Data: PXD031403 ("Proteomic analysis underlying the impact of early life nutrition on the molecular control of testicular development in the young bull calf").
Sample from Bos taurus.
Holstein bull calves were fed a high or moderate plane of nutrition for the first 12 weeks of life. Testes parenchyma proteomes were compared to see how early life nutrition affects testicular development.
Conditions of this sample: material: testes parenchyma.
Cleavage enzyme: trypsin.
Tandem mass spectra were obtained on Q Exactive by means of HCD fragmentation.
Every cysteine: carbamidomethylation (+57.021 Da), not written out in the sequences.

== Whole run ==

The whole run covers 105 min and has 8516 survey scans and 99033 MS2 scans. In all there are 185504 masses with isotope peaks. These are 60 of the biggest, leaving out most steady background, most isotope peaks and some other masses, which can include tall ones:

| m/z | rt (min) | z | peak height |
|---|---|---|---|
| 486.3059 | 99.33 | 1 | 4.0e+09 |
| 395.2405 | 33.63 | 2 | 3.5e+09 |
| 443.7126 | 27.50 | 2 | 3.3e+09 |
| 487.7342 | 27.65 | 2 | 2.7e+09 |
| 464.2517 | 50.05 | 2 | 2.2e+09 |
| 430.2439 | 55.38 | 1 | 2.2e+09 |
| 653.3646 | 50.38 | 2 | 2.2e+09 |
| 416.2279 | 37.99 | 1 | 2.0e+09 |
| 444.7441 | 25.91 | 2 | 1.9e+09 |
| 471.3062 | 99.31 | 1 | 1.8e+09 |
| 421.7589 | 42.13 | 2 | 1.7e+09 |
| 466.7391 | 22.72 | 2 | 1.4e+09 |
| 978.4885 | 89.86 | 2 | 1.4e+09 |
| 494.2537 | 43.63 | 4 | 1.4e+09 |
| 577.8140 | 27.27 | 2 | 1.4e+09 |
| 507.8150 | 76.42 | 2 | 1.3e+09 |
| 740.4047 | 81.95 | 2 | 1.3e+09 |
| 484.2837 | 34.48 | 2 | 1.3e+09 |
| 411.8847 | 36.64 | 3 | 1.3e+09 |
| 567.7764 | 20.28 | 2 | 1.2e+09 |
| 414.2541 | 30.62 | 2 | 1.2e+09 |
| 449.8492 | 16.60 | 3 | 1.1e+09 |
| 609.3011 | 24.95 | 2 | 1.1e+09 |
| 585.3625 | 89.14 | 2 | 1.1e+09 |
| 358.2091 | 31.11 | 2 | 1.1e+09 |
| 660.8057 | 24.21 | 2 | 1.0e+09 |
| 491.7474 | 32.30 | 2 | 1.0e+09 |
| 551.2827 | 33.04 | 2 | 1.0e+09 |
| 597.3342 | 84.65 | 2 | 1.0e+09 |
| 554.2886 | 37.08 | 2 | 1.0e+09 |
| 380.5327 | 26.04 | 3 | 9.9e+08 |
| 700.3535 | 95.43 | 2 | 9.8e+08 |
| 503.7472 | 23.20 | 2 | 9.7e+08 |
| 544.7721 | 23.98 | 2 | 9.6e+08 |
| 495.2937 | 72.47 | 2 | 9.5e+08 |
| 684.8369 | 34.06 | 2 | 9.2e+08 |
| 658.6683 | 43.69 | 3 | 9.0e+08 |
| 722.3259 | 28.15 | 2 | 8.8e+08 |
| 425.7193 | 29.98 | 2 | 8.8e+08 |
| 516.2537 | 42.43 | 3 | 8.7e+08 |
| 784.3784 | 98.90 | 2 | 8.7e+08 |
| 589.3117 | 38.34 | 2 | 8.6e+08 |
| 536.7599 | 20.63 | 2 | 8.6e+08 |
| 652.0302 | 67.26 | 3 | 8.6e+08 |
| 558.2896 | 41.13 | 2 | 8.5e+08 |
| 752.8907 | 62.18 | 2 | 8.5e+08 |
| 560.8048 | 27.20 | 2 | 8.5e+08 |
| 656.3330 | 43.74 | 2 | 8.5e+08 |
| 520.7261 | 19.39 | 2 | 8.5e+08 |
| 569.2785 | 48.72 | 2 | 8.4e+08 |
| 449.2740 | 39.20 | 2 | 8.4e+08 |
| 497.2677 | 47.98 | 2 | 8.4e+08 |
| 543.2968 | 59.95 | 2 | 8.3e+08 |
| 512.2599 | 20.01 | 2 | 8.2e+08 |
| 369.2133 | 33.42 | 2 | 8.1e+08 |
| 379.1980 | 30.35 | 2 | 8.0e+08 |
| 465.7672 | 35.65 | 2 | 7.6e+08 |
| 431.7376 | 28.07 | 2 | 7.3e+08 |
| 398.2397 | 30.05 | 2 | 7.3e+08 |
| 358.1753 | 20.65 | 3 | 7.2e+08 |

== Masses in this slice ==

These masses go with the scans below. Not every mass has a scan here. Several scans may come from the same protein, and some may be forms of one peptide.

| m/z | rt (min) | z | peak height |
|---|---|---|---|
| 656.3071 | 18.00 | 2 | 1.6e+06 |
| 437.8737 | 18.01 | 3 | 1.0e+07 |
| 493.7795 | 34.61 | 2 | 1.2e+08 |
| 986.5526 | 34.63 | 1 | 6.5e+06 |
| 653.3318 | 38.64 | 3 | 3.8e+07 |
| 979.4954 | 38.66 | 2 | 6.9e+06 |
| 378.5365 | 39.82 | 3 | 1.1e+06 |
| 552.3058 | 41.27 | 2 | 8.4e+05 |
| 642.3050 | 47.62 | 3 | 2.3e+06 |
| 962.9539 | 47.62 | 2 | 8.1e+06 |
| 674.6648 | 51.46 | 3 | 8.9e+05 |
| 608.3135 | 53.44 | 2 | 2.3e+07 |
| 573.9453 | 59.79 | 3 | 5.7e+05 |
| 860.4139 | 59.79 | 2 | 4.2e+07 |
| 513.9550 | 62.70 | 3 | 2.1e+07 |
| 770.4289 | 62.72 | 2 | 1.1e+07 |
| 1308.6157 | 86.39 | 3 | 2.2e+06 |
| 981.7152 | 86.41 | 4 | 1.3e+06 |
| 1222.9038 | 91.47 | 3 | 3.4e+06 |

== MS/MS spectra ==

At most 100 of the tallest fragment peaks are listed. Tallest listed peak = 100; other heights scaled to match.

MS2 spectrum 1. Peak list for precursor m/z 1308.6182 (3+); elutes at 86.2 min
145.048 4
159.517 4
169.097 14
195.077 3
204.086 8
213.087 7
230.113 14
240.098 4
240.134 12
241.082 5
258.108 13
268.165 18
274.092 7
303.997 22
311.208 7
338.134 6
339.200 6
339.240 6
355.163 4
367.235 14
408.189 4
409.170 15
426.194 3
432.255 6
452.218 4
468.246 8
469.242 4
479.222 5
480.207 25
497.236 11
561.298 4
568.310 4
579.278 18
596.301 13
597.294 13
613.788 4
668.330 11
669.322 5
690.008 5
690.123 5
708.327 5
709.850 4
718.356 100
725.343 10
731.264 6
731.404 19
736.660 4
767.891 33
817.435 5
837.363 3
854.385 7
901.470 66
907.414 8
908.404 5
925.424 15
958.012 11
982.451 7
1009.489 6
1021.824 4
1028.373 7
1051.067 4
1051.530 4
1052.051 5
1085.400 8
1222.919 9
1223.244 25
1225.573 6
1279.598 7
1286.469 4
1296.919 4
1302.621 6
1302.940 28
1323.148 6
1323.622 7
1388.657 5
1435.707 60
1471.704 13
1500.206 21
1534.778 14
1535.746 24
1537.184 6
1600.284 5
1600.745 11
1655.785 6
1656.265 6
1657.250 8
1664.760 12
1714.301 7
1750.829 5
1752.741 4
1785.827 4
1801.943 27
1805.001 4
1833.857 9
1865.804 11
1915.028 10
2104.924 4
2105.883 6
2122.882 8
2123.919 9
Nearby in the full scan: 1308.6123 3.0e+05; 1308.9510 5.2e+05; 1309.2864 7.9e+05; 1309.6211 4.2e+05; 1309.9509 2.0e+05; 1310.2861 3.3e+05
Candidate: QEPAAVEEAGPAEANEDDADIPAVVPLSEYDAVEREK
Confidence in the match: 99%
Protein: A-kinase anchoring protein 12 (AKAP12, A0A3Q1MSB2)
Peak annotations: 169.097 -> int. PA; 230.113 -> a2; 240.098 -> b2-18; 240.134 -> int. PAA; 241.082 -> b2-17; 258.108 -> b2; 268.165 -> int. PAV; 338.134 -> b3-17; 339.200 -> int. PAAV; 355.163 -> b3; 367.235 -> int. PAVV; 408.189 -> b4-18; 409.170 -> b4-17; 426.194 -> b4; 432.255 -> y3; 468.246 -> int. PAAVE; 469.242 -> a5; 479.222 -> b5-18; 480.207 -> b5-17; 497.236 -> b5; 561.298 -> y4; 568.310 -> a6; 579.278 -> b6-17; 596.301 -> b6; 708.327 -> b7-17; 709.850 -> y12-17^2; 718.356 -> y12^2; 725.343 -> b7; 731.404 -> y6; 767.891 -> y13^2; 817.435 -> y14^2; 837.363 -> b8-17; 854.385 -> b8; 901.470 -> y16^2; 907.414 -> b9-18; 908.404 -> b9-17; 925.424 -> b9; 958.012 -> y17^2; 982.451 -> b10; 1009.489 -> y8; 1222.919 -> y35^3; 1223.244 -> y35^3 M+1; 1225.573 -> y10; 1279.598 -> b13; 1302.621 -> parent-18^3; 1302.940 -> parent-17^3; 1323.148 -> y24^2; 1435.707 -> y12; 1471.704 -> y27^2; 1500.206 -> y28^2; 1534.778 -> y13; 1535.746 -> y29^2; 1655.785 -> y31-18^2; 1656.265 -> y31-17^2; 1664.760 -> y31^2; 1714.301 -> y32^2; 1801.943 -> y16; 1833.857 -> y35^2; 1915.028 -> y17; 2104.924 -> b21-18; 2105.883 -> b21-17; 2122.882 -> b21

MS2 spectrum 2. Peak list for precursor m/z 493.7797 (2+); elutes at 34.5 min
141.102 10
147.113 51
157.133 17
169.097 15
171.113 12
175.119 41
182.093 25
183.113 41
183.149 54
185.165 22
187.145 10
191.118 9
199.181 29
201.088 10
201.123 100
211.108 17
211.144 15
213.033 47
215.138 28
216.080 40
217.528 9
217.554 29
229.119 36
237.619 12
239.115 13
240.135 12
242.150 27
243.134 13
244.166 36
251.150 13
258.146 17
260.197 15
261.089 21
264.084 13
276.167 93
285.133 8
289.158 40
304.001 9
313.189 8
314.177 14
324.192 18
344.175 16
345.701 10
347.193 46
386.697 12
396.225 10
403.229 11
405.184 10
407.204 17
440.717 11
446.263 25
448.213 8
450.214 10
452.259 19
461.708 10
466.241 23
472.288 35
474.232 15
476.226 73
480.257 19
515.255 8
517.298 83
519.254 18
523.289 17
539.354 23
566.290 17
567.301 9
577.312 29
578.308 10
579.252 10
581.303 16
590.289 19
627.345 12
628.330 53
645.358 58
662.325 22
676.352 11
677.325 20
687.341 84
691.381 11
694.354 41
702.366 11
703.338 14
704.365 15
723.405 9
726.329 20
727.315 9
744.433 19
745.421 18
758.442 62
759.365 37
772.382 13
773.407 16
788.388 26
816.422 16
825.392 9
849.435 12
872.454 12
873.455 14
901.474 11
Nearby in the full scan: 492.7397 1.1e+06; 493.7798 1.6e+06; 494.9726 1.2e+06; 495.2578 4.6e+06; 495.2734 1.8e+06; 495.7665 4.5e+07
Candidate: EVLQAVAEK
Confidence in the match: 95%
Protein: A-kinase anchoring protein 12 (AKAP12, A0A3Q1MSB2)
Peak annotations: 147.113 -> y1; 201.123 -> a2; 211.108 -> b2-18; 229.119 -> b2; 242.150 -> int. AVA; 258.146 -> y2-18; 313.189 -> int. LQA; 314.177 -> y6-18^2; 324.192 -> b3-18; 347.193 -> y3; 446.263 -> y4; 517.298 -> y5; 523.289 -> b5-18; 627.345 -> y6-18; 628.330 -> y6-17; 645.358 -> y6; 758.442 -> y7

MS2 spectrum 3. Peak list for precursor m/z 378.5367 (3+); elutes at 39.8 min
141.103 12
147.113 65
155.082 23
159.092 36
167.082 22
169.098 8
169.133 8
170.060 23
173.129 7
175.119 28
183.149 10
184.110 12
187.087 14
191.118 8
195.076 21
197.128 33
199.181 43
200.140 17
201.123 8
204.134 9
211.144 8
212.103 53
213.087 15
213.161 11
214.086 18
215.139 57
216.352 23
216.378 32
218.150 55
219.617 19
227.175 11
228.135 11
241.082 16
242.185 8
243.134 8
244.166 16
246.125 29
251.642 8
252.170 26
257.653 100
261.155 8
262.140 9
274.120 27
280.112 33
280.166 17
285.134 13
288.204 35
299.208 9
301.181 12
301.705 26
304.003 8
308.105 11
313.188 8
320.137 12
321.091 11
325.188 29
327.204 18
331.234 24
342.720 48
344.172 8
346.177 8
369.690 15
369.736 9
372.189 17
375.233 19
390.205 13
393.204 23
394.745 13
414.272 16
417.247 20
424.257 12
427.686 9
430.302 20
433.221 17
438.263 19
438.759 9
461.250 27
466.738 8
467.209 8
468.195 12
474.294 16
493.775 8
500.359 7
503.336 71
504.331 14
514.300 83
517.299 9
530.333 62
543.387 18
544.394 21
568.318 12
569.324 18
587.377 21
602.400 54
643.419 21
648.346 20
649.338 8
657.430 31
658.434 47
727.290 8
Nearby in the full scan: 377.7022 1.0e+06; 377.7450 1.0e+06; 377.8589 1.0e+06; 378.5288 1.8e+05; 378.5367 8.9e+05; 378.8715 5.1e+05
Candidate: EESWVSIRK
Confidence in the match: 99%
Protein: A-kinase anchoring protein 12 (AKAP12, A0A3Q1MSB2)
Peak annotations: 147.113 -> y1; 159.092 -> imm(W); 200.140 -> y3-17^2; 241.082 -> b2-18; 252.170 -> y4^2; 301.705 -> y5^2; 394.745 -> y6^2; 438.263 -> y7^2; 493.775 -> y8-18^2; 503.336 -> y4; 602.400 -> y5

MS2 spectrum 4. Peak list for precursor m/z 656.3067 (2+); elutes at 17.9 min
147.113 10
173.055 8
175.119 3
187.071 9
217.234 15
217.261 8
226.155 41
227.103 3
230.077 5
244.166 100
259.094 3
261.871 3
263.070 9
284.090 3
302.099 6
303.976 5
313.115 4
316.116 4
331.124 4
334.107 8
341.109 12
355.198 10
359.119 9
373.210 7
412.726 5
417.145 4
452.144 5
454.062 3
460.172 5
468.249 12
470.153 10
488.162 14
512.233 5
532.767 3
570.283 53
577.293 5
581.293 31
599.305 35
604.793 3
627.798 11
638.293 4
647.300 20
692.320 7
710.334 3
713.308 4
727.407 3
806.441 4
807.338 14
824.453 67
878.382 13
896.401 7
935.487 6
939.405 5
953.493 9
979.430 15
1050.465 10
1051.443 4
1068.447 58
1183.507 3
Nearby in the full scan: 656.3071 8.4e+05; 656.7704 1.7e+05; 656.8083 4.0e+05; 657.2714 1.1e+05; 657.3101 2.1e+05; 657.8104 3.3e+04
Candidate: GN(+0.98)GEEPKPEEPK
Confidence in the match: 99%
Protein: A-kinase anchoring protein 12 (AKAP12, A0A3Q1MSB2)
Peak annotations: 147.113 -> y1; 173.055 -> b2; 187.071 -> int. GE; 226.155 -> y2-18; 227.103 -> int. EP; 230.077 -> b3; 244.166 -> y2; 259.094 -> int. EE; 284.090 -> int. N(+0.98)GE-18; 302.099 -> int. N(+0.98)GE; 316.116 -> int. GEE; 331.124 -> a4; 341.109 -> b4-18; 355.198 -> y3-18; 359.119 -> b4; 373.210 -> y3; 412.726 -> y7^2; 468.249 -> y8-18^2; 470.153 -> b5-18; 488.162 -> b5; 532.767 -> y9-18^2; 570.283 -> y10^2; 581.293 -> y5-18; 599.305 -> y5; 627.798 -> y11^2; 647.300 -> parent-18^2; 713.308 -> b7; 806.441 -> y7-18; 824.453 -> y7; 935.487 -> y8-18; 939.405 -> b9; 953.493 -> y8; 1068.447 -> b10

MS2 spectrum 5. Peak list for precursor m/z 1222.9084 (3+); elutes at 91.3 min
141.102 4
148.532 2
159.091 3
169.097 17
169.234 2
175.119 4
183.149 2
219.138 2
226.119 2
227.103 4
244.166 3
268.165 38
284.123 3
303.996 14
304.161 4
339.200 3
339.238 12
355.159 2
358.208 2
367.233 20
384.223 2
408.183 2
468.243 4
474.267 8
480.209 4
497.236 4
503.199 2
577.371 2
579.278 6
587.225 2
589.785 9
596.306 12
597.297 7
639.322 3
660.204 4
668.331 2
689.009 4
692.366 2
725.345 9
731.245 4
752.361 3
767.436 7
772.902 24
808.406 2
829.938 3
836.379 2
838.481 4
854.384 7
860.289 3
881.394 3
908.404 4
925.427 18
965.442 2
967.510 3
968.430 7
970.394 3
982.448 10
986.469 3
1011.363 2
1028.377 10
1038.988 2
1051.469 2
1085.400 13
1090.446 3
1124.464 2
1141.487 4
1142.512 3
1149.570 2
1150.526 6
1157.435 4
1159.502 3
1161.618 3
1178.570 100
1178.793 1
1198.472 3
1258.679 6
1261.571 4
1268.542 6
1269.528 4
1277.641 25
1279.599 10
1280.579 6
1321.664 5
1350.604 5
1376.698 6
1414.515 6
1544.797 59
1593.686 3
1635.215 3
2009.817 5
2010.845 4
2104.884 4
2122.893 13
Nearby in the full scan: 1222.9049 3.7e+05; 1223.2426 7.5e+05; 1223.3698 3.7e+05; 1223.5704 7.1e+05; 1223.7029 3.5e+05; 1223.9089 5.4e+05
Compared with scan 1, the neutral mass is about 257.13 Da lighter. The peaks in common include scan 1's b5, b6, b7, b8, b9, b10, b13 and b21. Shifted by that mass: scan 1's y4 to 304.161 (y2 here), y6 to 474.267 (y4 here), y8 to 752.361 (y6 here), y10 to 968.430 (y8 here), y12 to 1178.570 (y10 here).
Candidate: QEPAAVEEAGPAEANEDDADIPAVVPLSEYDAVER
Confidence in the match: 99%
Protein: A-kinase anchoring protein 12 (AKAP12, A0A3Q1MSB2)
Peak annotations: 141.102 -> int. PA-28; 169.097 -> int. PA; 175.119 -> y1; 226.119 -> int. AGP; 227.103 -> int. EP; 268.165 -> int. PAV; 304.161 -> y2; 339.200 -> int. PAAV; 355.159 -> b3; 367.233 -> int. PAVV; 408.183 -> b4-18; 468.243 -> int. PAAVE; 474.267 -> y4; 480.209 -> b5-17; 497.236 -> b5; 577.371 -> int. PAVVPL; 579.278 -> b6-17; 589.785 -> y10^2; 596.306 -> b6; 639.322 -> y11^2; 725.345 -> b7; 752.361 -> y6; 772.902 -> y14^2; 836.379 -> b8-18; 854.384 -> b8; 881.394 -> y7; 908.404 -> b9-17; 925.427 -> b9; 968.430 -> y8; 982.448 -> b10; 1150.526 -> b12; 1178.570 -> y10; 1261.571 -> b13-18; 1277.641 -> y11; 1279.599 -> b13; 1350.604 -> b14; 1376.698 -> y12; 1544.797 -> y14; 1593.686 -> b16; 2009.817 -> b20; 2104.884 -> b21-18; 2122.893 -> b21

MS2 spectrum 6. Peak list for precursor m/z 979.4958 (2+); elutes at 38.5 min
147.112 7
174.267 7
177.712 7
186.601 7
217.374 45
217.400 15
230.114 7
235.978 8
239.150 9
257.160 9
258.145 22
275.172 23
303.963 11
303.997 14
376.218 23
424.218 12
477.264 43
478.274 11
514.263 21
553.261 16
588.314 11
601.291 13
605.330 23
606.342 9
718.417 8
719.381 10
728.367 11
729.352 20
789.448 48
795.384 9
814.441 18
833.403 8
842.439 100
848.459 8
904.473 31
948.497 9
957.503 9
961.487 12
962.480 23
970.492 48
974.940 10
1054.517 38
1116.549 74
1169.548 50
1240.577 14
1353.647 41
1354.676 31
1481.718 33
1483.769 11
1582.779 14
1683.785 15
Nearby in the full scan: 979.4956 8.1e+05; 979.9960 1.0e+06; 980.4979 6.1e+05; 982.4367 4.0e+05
Candidate: VREESQLPDDAIQTTQK
Confidence in the match: 99%
Protein: A-kinase anchoring protein 12 (AKAP12, A0A3Q1MSB2)
Peak annotations: 147.112 -> y1; 230.114 -> int. QT; 239.150 -> b2-17; 257.160 -> y2-18; 258.145 -> y2-17; 275.172 -> y2; 376.218 -> y3; 477.264 -> y4; 514.263 -> b4; 601.291 -> b5; 605.330 -> y5; 718.417 -> y6; 729.352 -> b6; 789.448 -> y7; 814.441 -> a7; 833.403 -> b15-18^2; 842.439 -> b7; 904.473 -> y8; 970.492 -> parent-18^2; 1054.517 -> b9; 1116.549 -> y10; 1169.548 -> b10; 1240.577 -> b11; 1353.647 -> b12; 1481.718 -> b13; 1582.779 -> b14; 1683.785 -> b15

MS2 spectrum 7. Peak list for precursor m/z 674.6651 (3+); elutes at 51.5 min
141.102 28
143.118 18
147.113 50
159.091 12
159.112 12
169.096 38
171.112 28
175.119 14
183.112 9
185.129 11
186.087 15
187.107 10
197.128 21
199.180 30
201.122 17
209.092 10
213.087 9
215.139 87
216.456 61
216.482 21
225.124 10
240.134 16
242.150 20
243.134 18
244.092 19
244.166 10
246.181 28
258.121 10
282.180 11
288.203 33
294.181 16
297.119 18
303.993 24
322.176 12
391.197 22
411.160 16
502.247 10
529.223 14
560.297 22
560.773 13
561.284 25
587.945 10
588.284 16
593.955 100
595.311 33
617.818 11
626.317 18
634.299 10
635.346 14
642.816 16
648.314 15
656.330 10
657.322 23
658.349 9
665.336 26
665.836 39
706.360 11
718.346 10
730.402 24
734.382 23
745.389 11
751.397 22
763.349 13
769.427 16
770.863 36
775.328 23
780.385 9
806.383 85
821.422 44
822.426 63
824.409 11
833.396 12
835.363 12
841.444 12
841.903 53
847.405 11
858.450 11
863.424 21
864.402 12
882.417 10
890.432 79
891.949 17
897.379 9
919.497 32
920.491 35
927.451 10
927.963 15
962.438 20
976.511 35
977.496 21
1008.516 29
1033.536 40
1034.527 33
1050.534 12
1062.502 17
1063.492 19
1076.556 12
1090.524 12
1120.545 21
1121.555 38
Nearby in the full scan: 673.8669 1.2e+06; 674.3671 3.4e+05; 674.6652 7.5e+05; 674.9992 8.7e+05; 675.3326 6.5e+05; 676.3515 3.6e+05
Candidate: ELPAASSDFQLQEERSSK
Confidence in the match: 98%
Protein: A-kinase anchoring protein 12 (AKAP12, A0A3Q1MSB2)
Peak annotations: 147.113 -> y1; 215.139 -> a2; 225.124 -> b2-18; 240.134 -> int. PAA; 243.134 -> b2; 282.180 -> int. LPA; 322.176 -> b3-18; 529.223 -> int. PAASSD; 593.955 -> y16^3; 626.317 -> y10^2; 656.330 -> b7; 718.346 -> y6-17; 770.863 -> y13^2; 806.383 -> y14^2; 833.396 -> y15-17^2; 841.903 -> y15^2; 863.424 -> y7; 890.432 -> y16^2; 976.511 -> y8

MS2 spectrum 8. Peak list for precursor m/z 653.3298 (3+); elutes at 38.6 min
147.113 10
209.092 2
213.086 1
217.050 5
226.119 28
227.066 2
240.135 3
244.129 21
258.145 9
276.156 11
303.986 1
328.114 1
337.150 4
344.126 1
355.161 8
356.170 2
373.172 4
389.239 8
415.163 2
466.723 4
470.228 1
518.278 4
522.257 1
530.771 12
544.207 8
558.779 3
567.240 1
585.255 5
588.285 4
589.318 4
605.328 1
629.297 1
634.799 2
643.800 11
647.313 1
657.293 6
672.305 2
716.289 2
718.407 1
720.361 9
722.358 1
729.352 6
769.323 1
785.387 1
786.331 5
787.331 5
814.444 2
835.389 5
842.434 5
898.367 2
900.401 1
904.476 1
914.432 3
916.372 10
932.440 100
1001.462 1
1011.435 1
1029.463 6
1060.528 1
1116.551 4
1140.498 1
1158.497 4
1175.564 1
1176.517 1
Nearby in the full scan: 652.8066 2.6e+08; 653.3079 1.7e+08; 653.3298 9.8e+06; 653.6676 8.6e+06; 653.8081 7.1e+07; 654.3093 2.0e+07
Same neutral mass as scan 6, in a different charge state and at about the same time. Recurring here: scan 6's b6, b7, y1, y5, y6, y8 and y10.
Candidate: VREESQLPDDAIQTTQK
Confidence in the match: 90%
Protein: A-kinase anchoring protein 12 (AKAP12, A0A3Q1MSB2)
Peak annotations: 147.113 -> y1; 258.145 -> y2-17; 558.779 -> y10^2; 605.328 -> y5; 718.407 -> y6; 729.352 -> b6; 814.444 -> a7; 842.434 -> b7; 904.476 -> y8; 1116.551 -> y10

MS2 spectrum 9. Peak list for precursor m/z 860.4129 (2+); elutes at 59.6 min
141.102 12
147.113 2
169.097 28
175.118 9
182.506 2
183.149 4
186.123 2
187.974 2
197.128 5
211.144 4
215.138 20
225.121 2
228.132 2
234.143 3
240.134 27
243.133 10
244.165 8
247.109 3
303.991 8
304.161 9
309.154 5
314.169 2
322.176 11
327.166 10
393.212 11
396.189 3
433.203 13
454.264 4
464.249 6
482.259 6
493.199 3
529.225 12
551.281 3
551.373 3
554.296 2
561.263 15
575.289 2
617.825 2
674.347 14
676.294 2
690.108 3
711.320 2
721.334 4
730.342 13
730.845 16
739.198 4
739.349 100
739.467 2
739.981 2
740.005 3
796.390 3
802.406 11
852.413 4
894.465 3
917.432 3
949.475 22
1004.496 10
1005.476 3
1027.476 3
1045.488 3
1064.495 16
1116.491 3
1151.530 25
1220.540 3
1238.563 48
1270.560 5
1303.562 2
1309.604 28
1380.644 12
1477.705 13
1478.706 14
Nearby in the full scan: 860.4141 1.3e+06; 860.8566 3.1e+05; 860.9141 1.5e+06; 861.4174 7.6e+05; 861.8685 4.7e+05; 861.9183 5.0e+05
Compared with scan 7, this peptide measures about 302.16 Da lighter. Shared peaks include that scan's b2. Shifted by that mass, divided by the ion's charge: that scan's y7 to 561.263 (y4 here), y8 to 674.347 (y5 here), y16^2 to 739.349 (y13^2 here).
Candidate: ELPAASSDFQLQEER
Confidence in the match: 99%
Protein: A-kinase anchoring protein 12 (AKAP12, A0A3Q1MSB2)
Peak annotations: 141.102 -> int. PA-28; 169.097 -> int. PA; 175.118 -> y1; 183.149 -> int. LP-28; 211.144 -> int. LP; 215.138 -> a2; 225.121 -> b2-18; 240.134 -> int. PAA; 243.133 -> b2; 304.161 -> y2; 322.176 -> b3-18; 327.166 -> int. PAAS; 393.212 -> b4-18; 433.203 -> y3; 454.264 -> a5; 464.249 -> b5-18; 482.259 -> b5; 529.225 -> int. PAASSD; 551.281 -> b6-18; 561.263 -> y4; 674.347 -> y5; 730.342 -> y13-18^2; 730.845 -> y13-17^2; 739.349 -> y13^2; 802.406 -> y6; 949.475 -> y7; 1064.495 -> y8; 1151.530 -> y9; 1220.540 -> y10-18; 1238.563 -> y10; 1309.604 -> y11; 1380.644 -> y12; 1477.705 -> y13; 1478.706 -> y13 M+1

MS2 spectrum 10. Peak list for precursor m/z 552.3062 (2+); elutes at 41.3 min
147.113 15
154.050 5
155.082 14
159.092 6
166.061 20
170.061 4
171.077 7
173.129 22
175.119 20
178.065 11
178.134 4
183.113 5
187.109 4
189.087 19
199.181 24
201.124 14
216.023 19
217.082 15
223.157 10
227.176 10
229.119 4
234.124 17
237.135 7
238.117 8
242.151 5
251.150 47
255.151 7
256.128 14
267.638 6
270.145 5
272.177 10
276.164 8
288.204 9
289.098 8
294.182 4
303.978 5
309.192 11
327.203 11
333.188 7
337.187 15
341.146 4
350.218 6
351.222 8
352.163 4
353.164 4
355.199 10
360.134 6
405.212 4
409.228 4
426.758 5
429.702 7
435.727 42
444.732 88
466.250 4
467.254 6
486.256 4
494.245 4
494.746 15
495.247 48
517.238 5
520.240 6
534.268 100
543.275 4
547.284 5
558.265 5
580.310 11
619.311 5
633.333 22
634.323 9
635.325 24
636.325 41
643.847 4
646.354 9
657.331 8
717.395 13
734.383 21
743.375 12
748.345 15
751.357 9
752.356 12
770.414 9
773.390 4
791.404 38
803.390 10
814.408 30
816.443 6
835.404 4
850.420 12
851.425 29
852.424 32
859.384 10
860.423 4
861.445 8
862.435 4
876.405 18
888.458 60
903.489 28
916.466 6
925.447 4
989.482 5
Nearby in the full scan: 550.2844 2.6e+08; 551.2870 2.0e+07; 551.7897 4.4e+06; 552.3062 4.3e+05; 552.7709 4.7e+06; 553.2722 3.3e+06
Candidate: TVSVAVVDGTR
Confidence in the match: 90%
Protein: A-kinase anchoring protein 12 (AKAP12, A0A3Q1MSB2)
Peak annotations: 173.129 -> a2; 175.119 -> y1; 183.113 -> b2-18; 201.124 -> b2; 270.145 -> b3-18; 276.164 -> y2; 333.188 -> y3; 547.284 -> y5; 646.354 -> y6; 717.395 -> y7; 903.489 -> y9

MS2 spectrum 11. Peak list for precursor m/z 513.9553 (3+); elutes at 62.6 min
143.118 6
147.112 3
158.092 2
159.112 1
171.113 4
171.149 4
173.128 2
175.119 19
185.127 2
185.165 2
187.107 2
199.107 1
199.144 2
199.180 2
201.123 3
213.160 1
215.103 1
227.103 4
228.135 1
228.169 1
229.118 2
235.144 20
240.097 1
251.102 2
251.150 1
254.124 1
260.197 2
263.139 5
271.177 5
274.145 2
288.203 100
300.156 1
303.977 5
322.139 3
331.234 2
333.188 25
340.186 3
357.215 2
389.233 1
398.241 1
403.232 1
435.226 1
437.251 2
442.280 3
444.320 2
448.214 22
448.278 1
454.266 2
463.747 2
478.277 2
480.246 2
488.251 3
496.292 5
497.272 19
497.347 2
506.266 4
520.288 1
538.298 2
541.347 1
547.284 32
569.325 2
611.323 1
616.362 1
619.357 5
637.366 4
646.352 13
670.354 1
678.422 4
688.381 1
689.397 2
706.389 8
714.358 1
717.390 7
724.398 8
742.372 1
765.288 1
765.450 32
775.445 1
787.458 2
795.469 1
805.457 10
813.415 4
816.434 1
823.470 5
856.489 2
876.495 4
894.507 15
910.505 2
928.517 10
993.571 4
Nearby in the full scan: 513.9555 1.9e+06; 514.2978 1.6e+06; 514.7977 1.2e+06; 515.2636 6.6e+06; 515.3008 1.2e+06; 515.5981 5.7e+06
Against scan 10, the neutral mass is about 436.25 Da heavier. The peaks in common include that scan's y1, y3, y5, y6 and y7. Shifted by that mass: scan 10's b2 to 637.366 (b6 here).
Candidate: SLVHTVSVAVVDGTR
Confidence in the match: 99%
Protein: A-kinase anchoring protein 12 (AKAP12, A0A3Q1MSB2)
Peak annotations: 158.092 -> y1-17; 173.128 -> a2; 175.119 -> y1; 201.123 -> b2; 274.145 -> y5^2; 333.188 -> y3; 357.215 -> int. VSVA; 403.232 -> b8-18^2; 437.251 -> b4; 448.214 -> y4; 520.288 -> b5-18; 538.298 -> b5; 547.284 -> y5; 619.357 -> b6-18; 637.366 -> b6; 646.352 -> y6; 706.389 -> b7-18; 717.390 -> y7; 724.398 -> b7; 795.469 -> a8; 805.457 -> b8-18; 823.470 -> b8; 876.495 -> b9-18; 894.507 -> b9; 993.571 -> b10

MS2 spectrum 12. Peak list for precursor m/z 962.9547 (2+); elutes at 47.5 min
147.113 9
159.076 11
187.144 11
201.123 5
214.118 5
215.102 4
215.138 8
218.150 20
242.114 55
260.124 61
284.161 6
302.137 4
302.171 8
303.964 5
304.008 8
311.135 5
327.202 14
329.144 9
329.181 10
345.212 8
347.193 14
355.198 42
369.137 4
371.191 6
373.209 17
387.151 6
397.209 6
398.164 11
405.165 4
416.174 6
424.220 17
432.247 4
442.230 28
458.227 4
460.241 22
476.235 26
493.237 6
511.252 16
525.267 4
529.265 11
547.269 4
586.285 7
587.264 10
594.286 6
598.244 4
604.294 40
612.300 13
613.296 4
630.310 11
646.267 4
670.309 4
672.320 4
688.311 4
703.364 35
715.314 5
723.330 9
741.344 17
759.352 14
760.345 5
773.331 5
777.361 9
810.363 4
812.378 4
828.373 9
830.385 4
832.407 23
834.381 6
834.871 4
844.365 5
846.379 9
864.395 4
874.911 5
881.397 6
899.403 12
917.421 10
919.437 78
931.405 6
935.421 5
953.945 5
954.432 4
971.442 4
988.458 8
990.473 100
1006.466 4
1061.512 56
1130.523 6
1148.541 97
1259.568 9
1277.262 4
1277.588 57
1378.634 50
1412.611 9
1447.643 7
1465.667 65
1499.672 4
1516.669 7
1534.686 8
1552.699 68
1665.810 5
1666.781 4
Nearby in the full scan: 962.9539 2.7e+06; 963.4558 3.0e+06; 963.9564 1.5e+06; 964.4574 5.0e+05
Candidate: SATLSSTESAASEVQEEAK
Confidence in the match: 99%
Protein: A-kinase anchoring protein 12 (AKAP12, A0A3Q1MSB2)
Peak annotations: 147.113 -> y1; 159.076 -> b2; 187.144 -> int. TL-28; 201.123 -> y2-17; 215.138 -> int. TL; 218.150 -> y2; 242.114 -> b3-18; 260.124 -> b3; 284.161 -> int. TLS-18; 302.171 -> int. TLS; 329.181 -> y3-18; 345.212 -> a4; 347.193 -> y3; 355.198 -> b4-18; 373.209 -> b4; 387.151 -> int. QEE; 432.247 -> a5; 442.230 -> b5-18; 458.227 -> y4-18; 460.241 -> b5; 476.235 -> y4; 529.265 -> b6-18; 547.269 -> b6; 586.285 -> y5-18; 587.264 -> y5-17; 604.294 -> y5; 630.310 -> b7-18; 703.364 -> y6; 759.352 -> b8-18; 777.361 -> b8; 832.407 -> y7; 846.379 -> b9-18; 864.395 -> b9; 874.911 -> y17-18^2; 917.421 -> b10-18; 919.437 -> y8; 953.945 -> parent-18^2; 954.432 -> parent-17^2; 988.458 -> b11-18; 990.473 -> y9; 1006.466 -> b11; 1061.512 -> y10; 1130.523 -> y11-18; 1148.541 -> y11; 1259.568 -> y12-18; 1277.588 -> y12; 1378.634 -> y13; 1447.643 -> y14-18; 1465.667 -> y14; 1534.686 -> y15-18; 1552.699 -> y15

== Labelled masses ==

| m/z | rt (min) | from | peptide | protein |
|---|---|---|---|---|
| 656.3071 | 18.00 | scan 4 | GN(+0.98)GEEPKPEEPK | AKAP12 |
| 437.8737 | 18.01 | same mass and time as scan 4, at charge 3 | GN(+0.98)GEEPKPEEPK | AKAP12 |
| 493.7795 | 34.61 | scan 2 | EVLQAVAEK | AKAP12 |
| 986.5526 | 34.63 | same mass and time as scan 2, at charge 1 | EVLQAVAEK | AKAP12 |
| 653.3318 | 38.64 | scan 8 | VREESQLPDDAIQTTQK | AKAP12 |
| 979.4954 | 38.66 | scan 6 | VREESQLPDDAIQTTQK | AKAP12 |
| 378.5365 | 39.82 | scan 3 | EESWVSIRK | AKAP12 |
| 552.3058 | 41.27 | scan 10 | TVSVAVVDGTR | AKAP12 |
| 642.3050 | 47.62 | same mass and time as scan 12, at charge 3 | SATLSSTESAASEVQEEAK | AKAP12 |
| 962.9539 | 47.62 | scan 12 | SATLSSTESAASEVQEEAK | AKAP12 |
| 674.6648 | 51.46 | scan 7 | ELPAASSDFQLQEERSSK | AKAP12 |
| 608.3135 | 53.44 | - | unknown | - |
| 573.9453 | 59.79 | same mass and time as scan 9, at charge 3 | ELPAASSDFQLQEER | AKAP12 |
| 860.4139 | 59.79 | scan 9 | ELPAASSDFQLQEER | AKAP12 |
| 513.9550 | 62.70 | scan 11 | SLVHTVSVAVVDGTR | AKAP12 |
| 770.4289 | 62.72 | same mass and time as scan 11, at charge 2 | SLVHTVSVAVVDGTR | AKAP12 |
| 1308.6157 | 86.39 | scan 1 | QEPAAVEEAGPAEANEDDADIPAVVPLSEYDAVEREK | AKAP12 |
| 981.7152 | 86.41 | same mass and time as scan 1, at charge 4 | QEPAAVEEAGPAEANEDDADIPAVVPLSEYDAVEREK | AKAP12 |
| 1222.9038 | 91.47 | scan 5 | QEPAAVEEAGPAEANEDDADIPAVVPLSEYDAVER | AKAP12 |

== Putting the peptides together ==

- Scans 1, 2, 3, 4, 5, 6, 7, 8, 9, 10, 11 and 12: 11 peptides of A-kinase anchoring protein 12 (AKAP12, A0A3Q1MSB2). These scans cover residues 615-645, 776-784, 798-834, 863-877, 1007-1032 and 1185-1202 of its 1740 residues.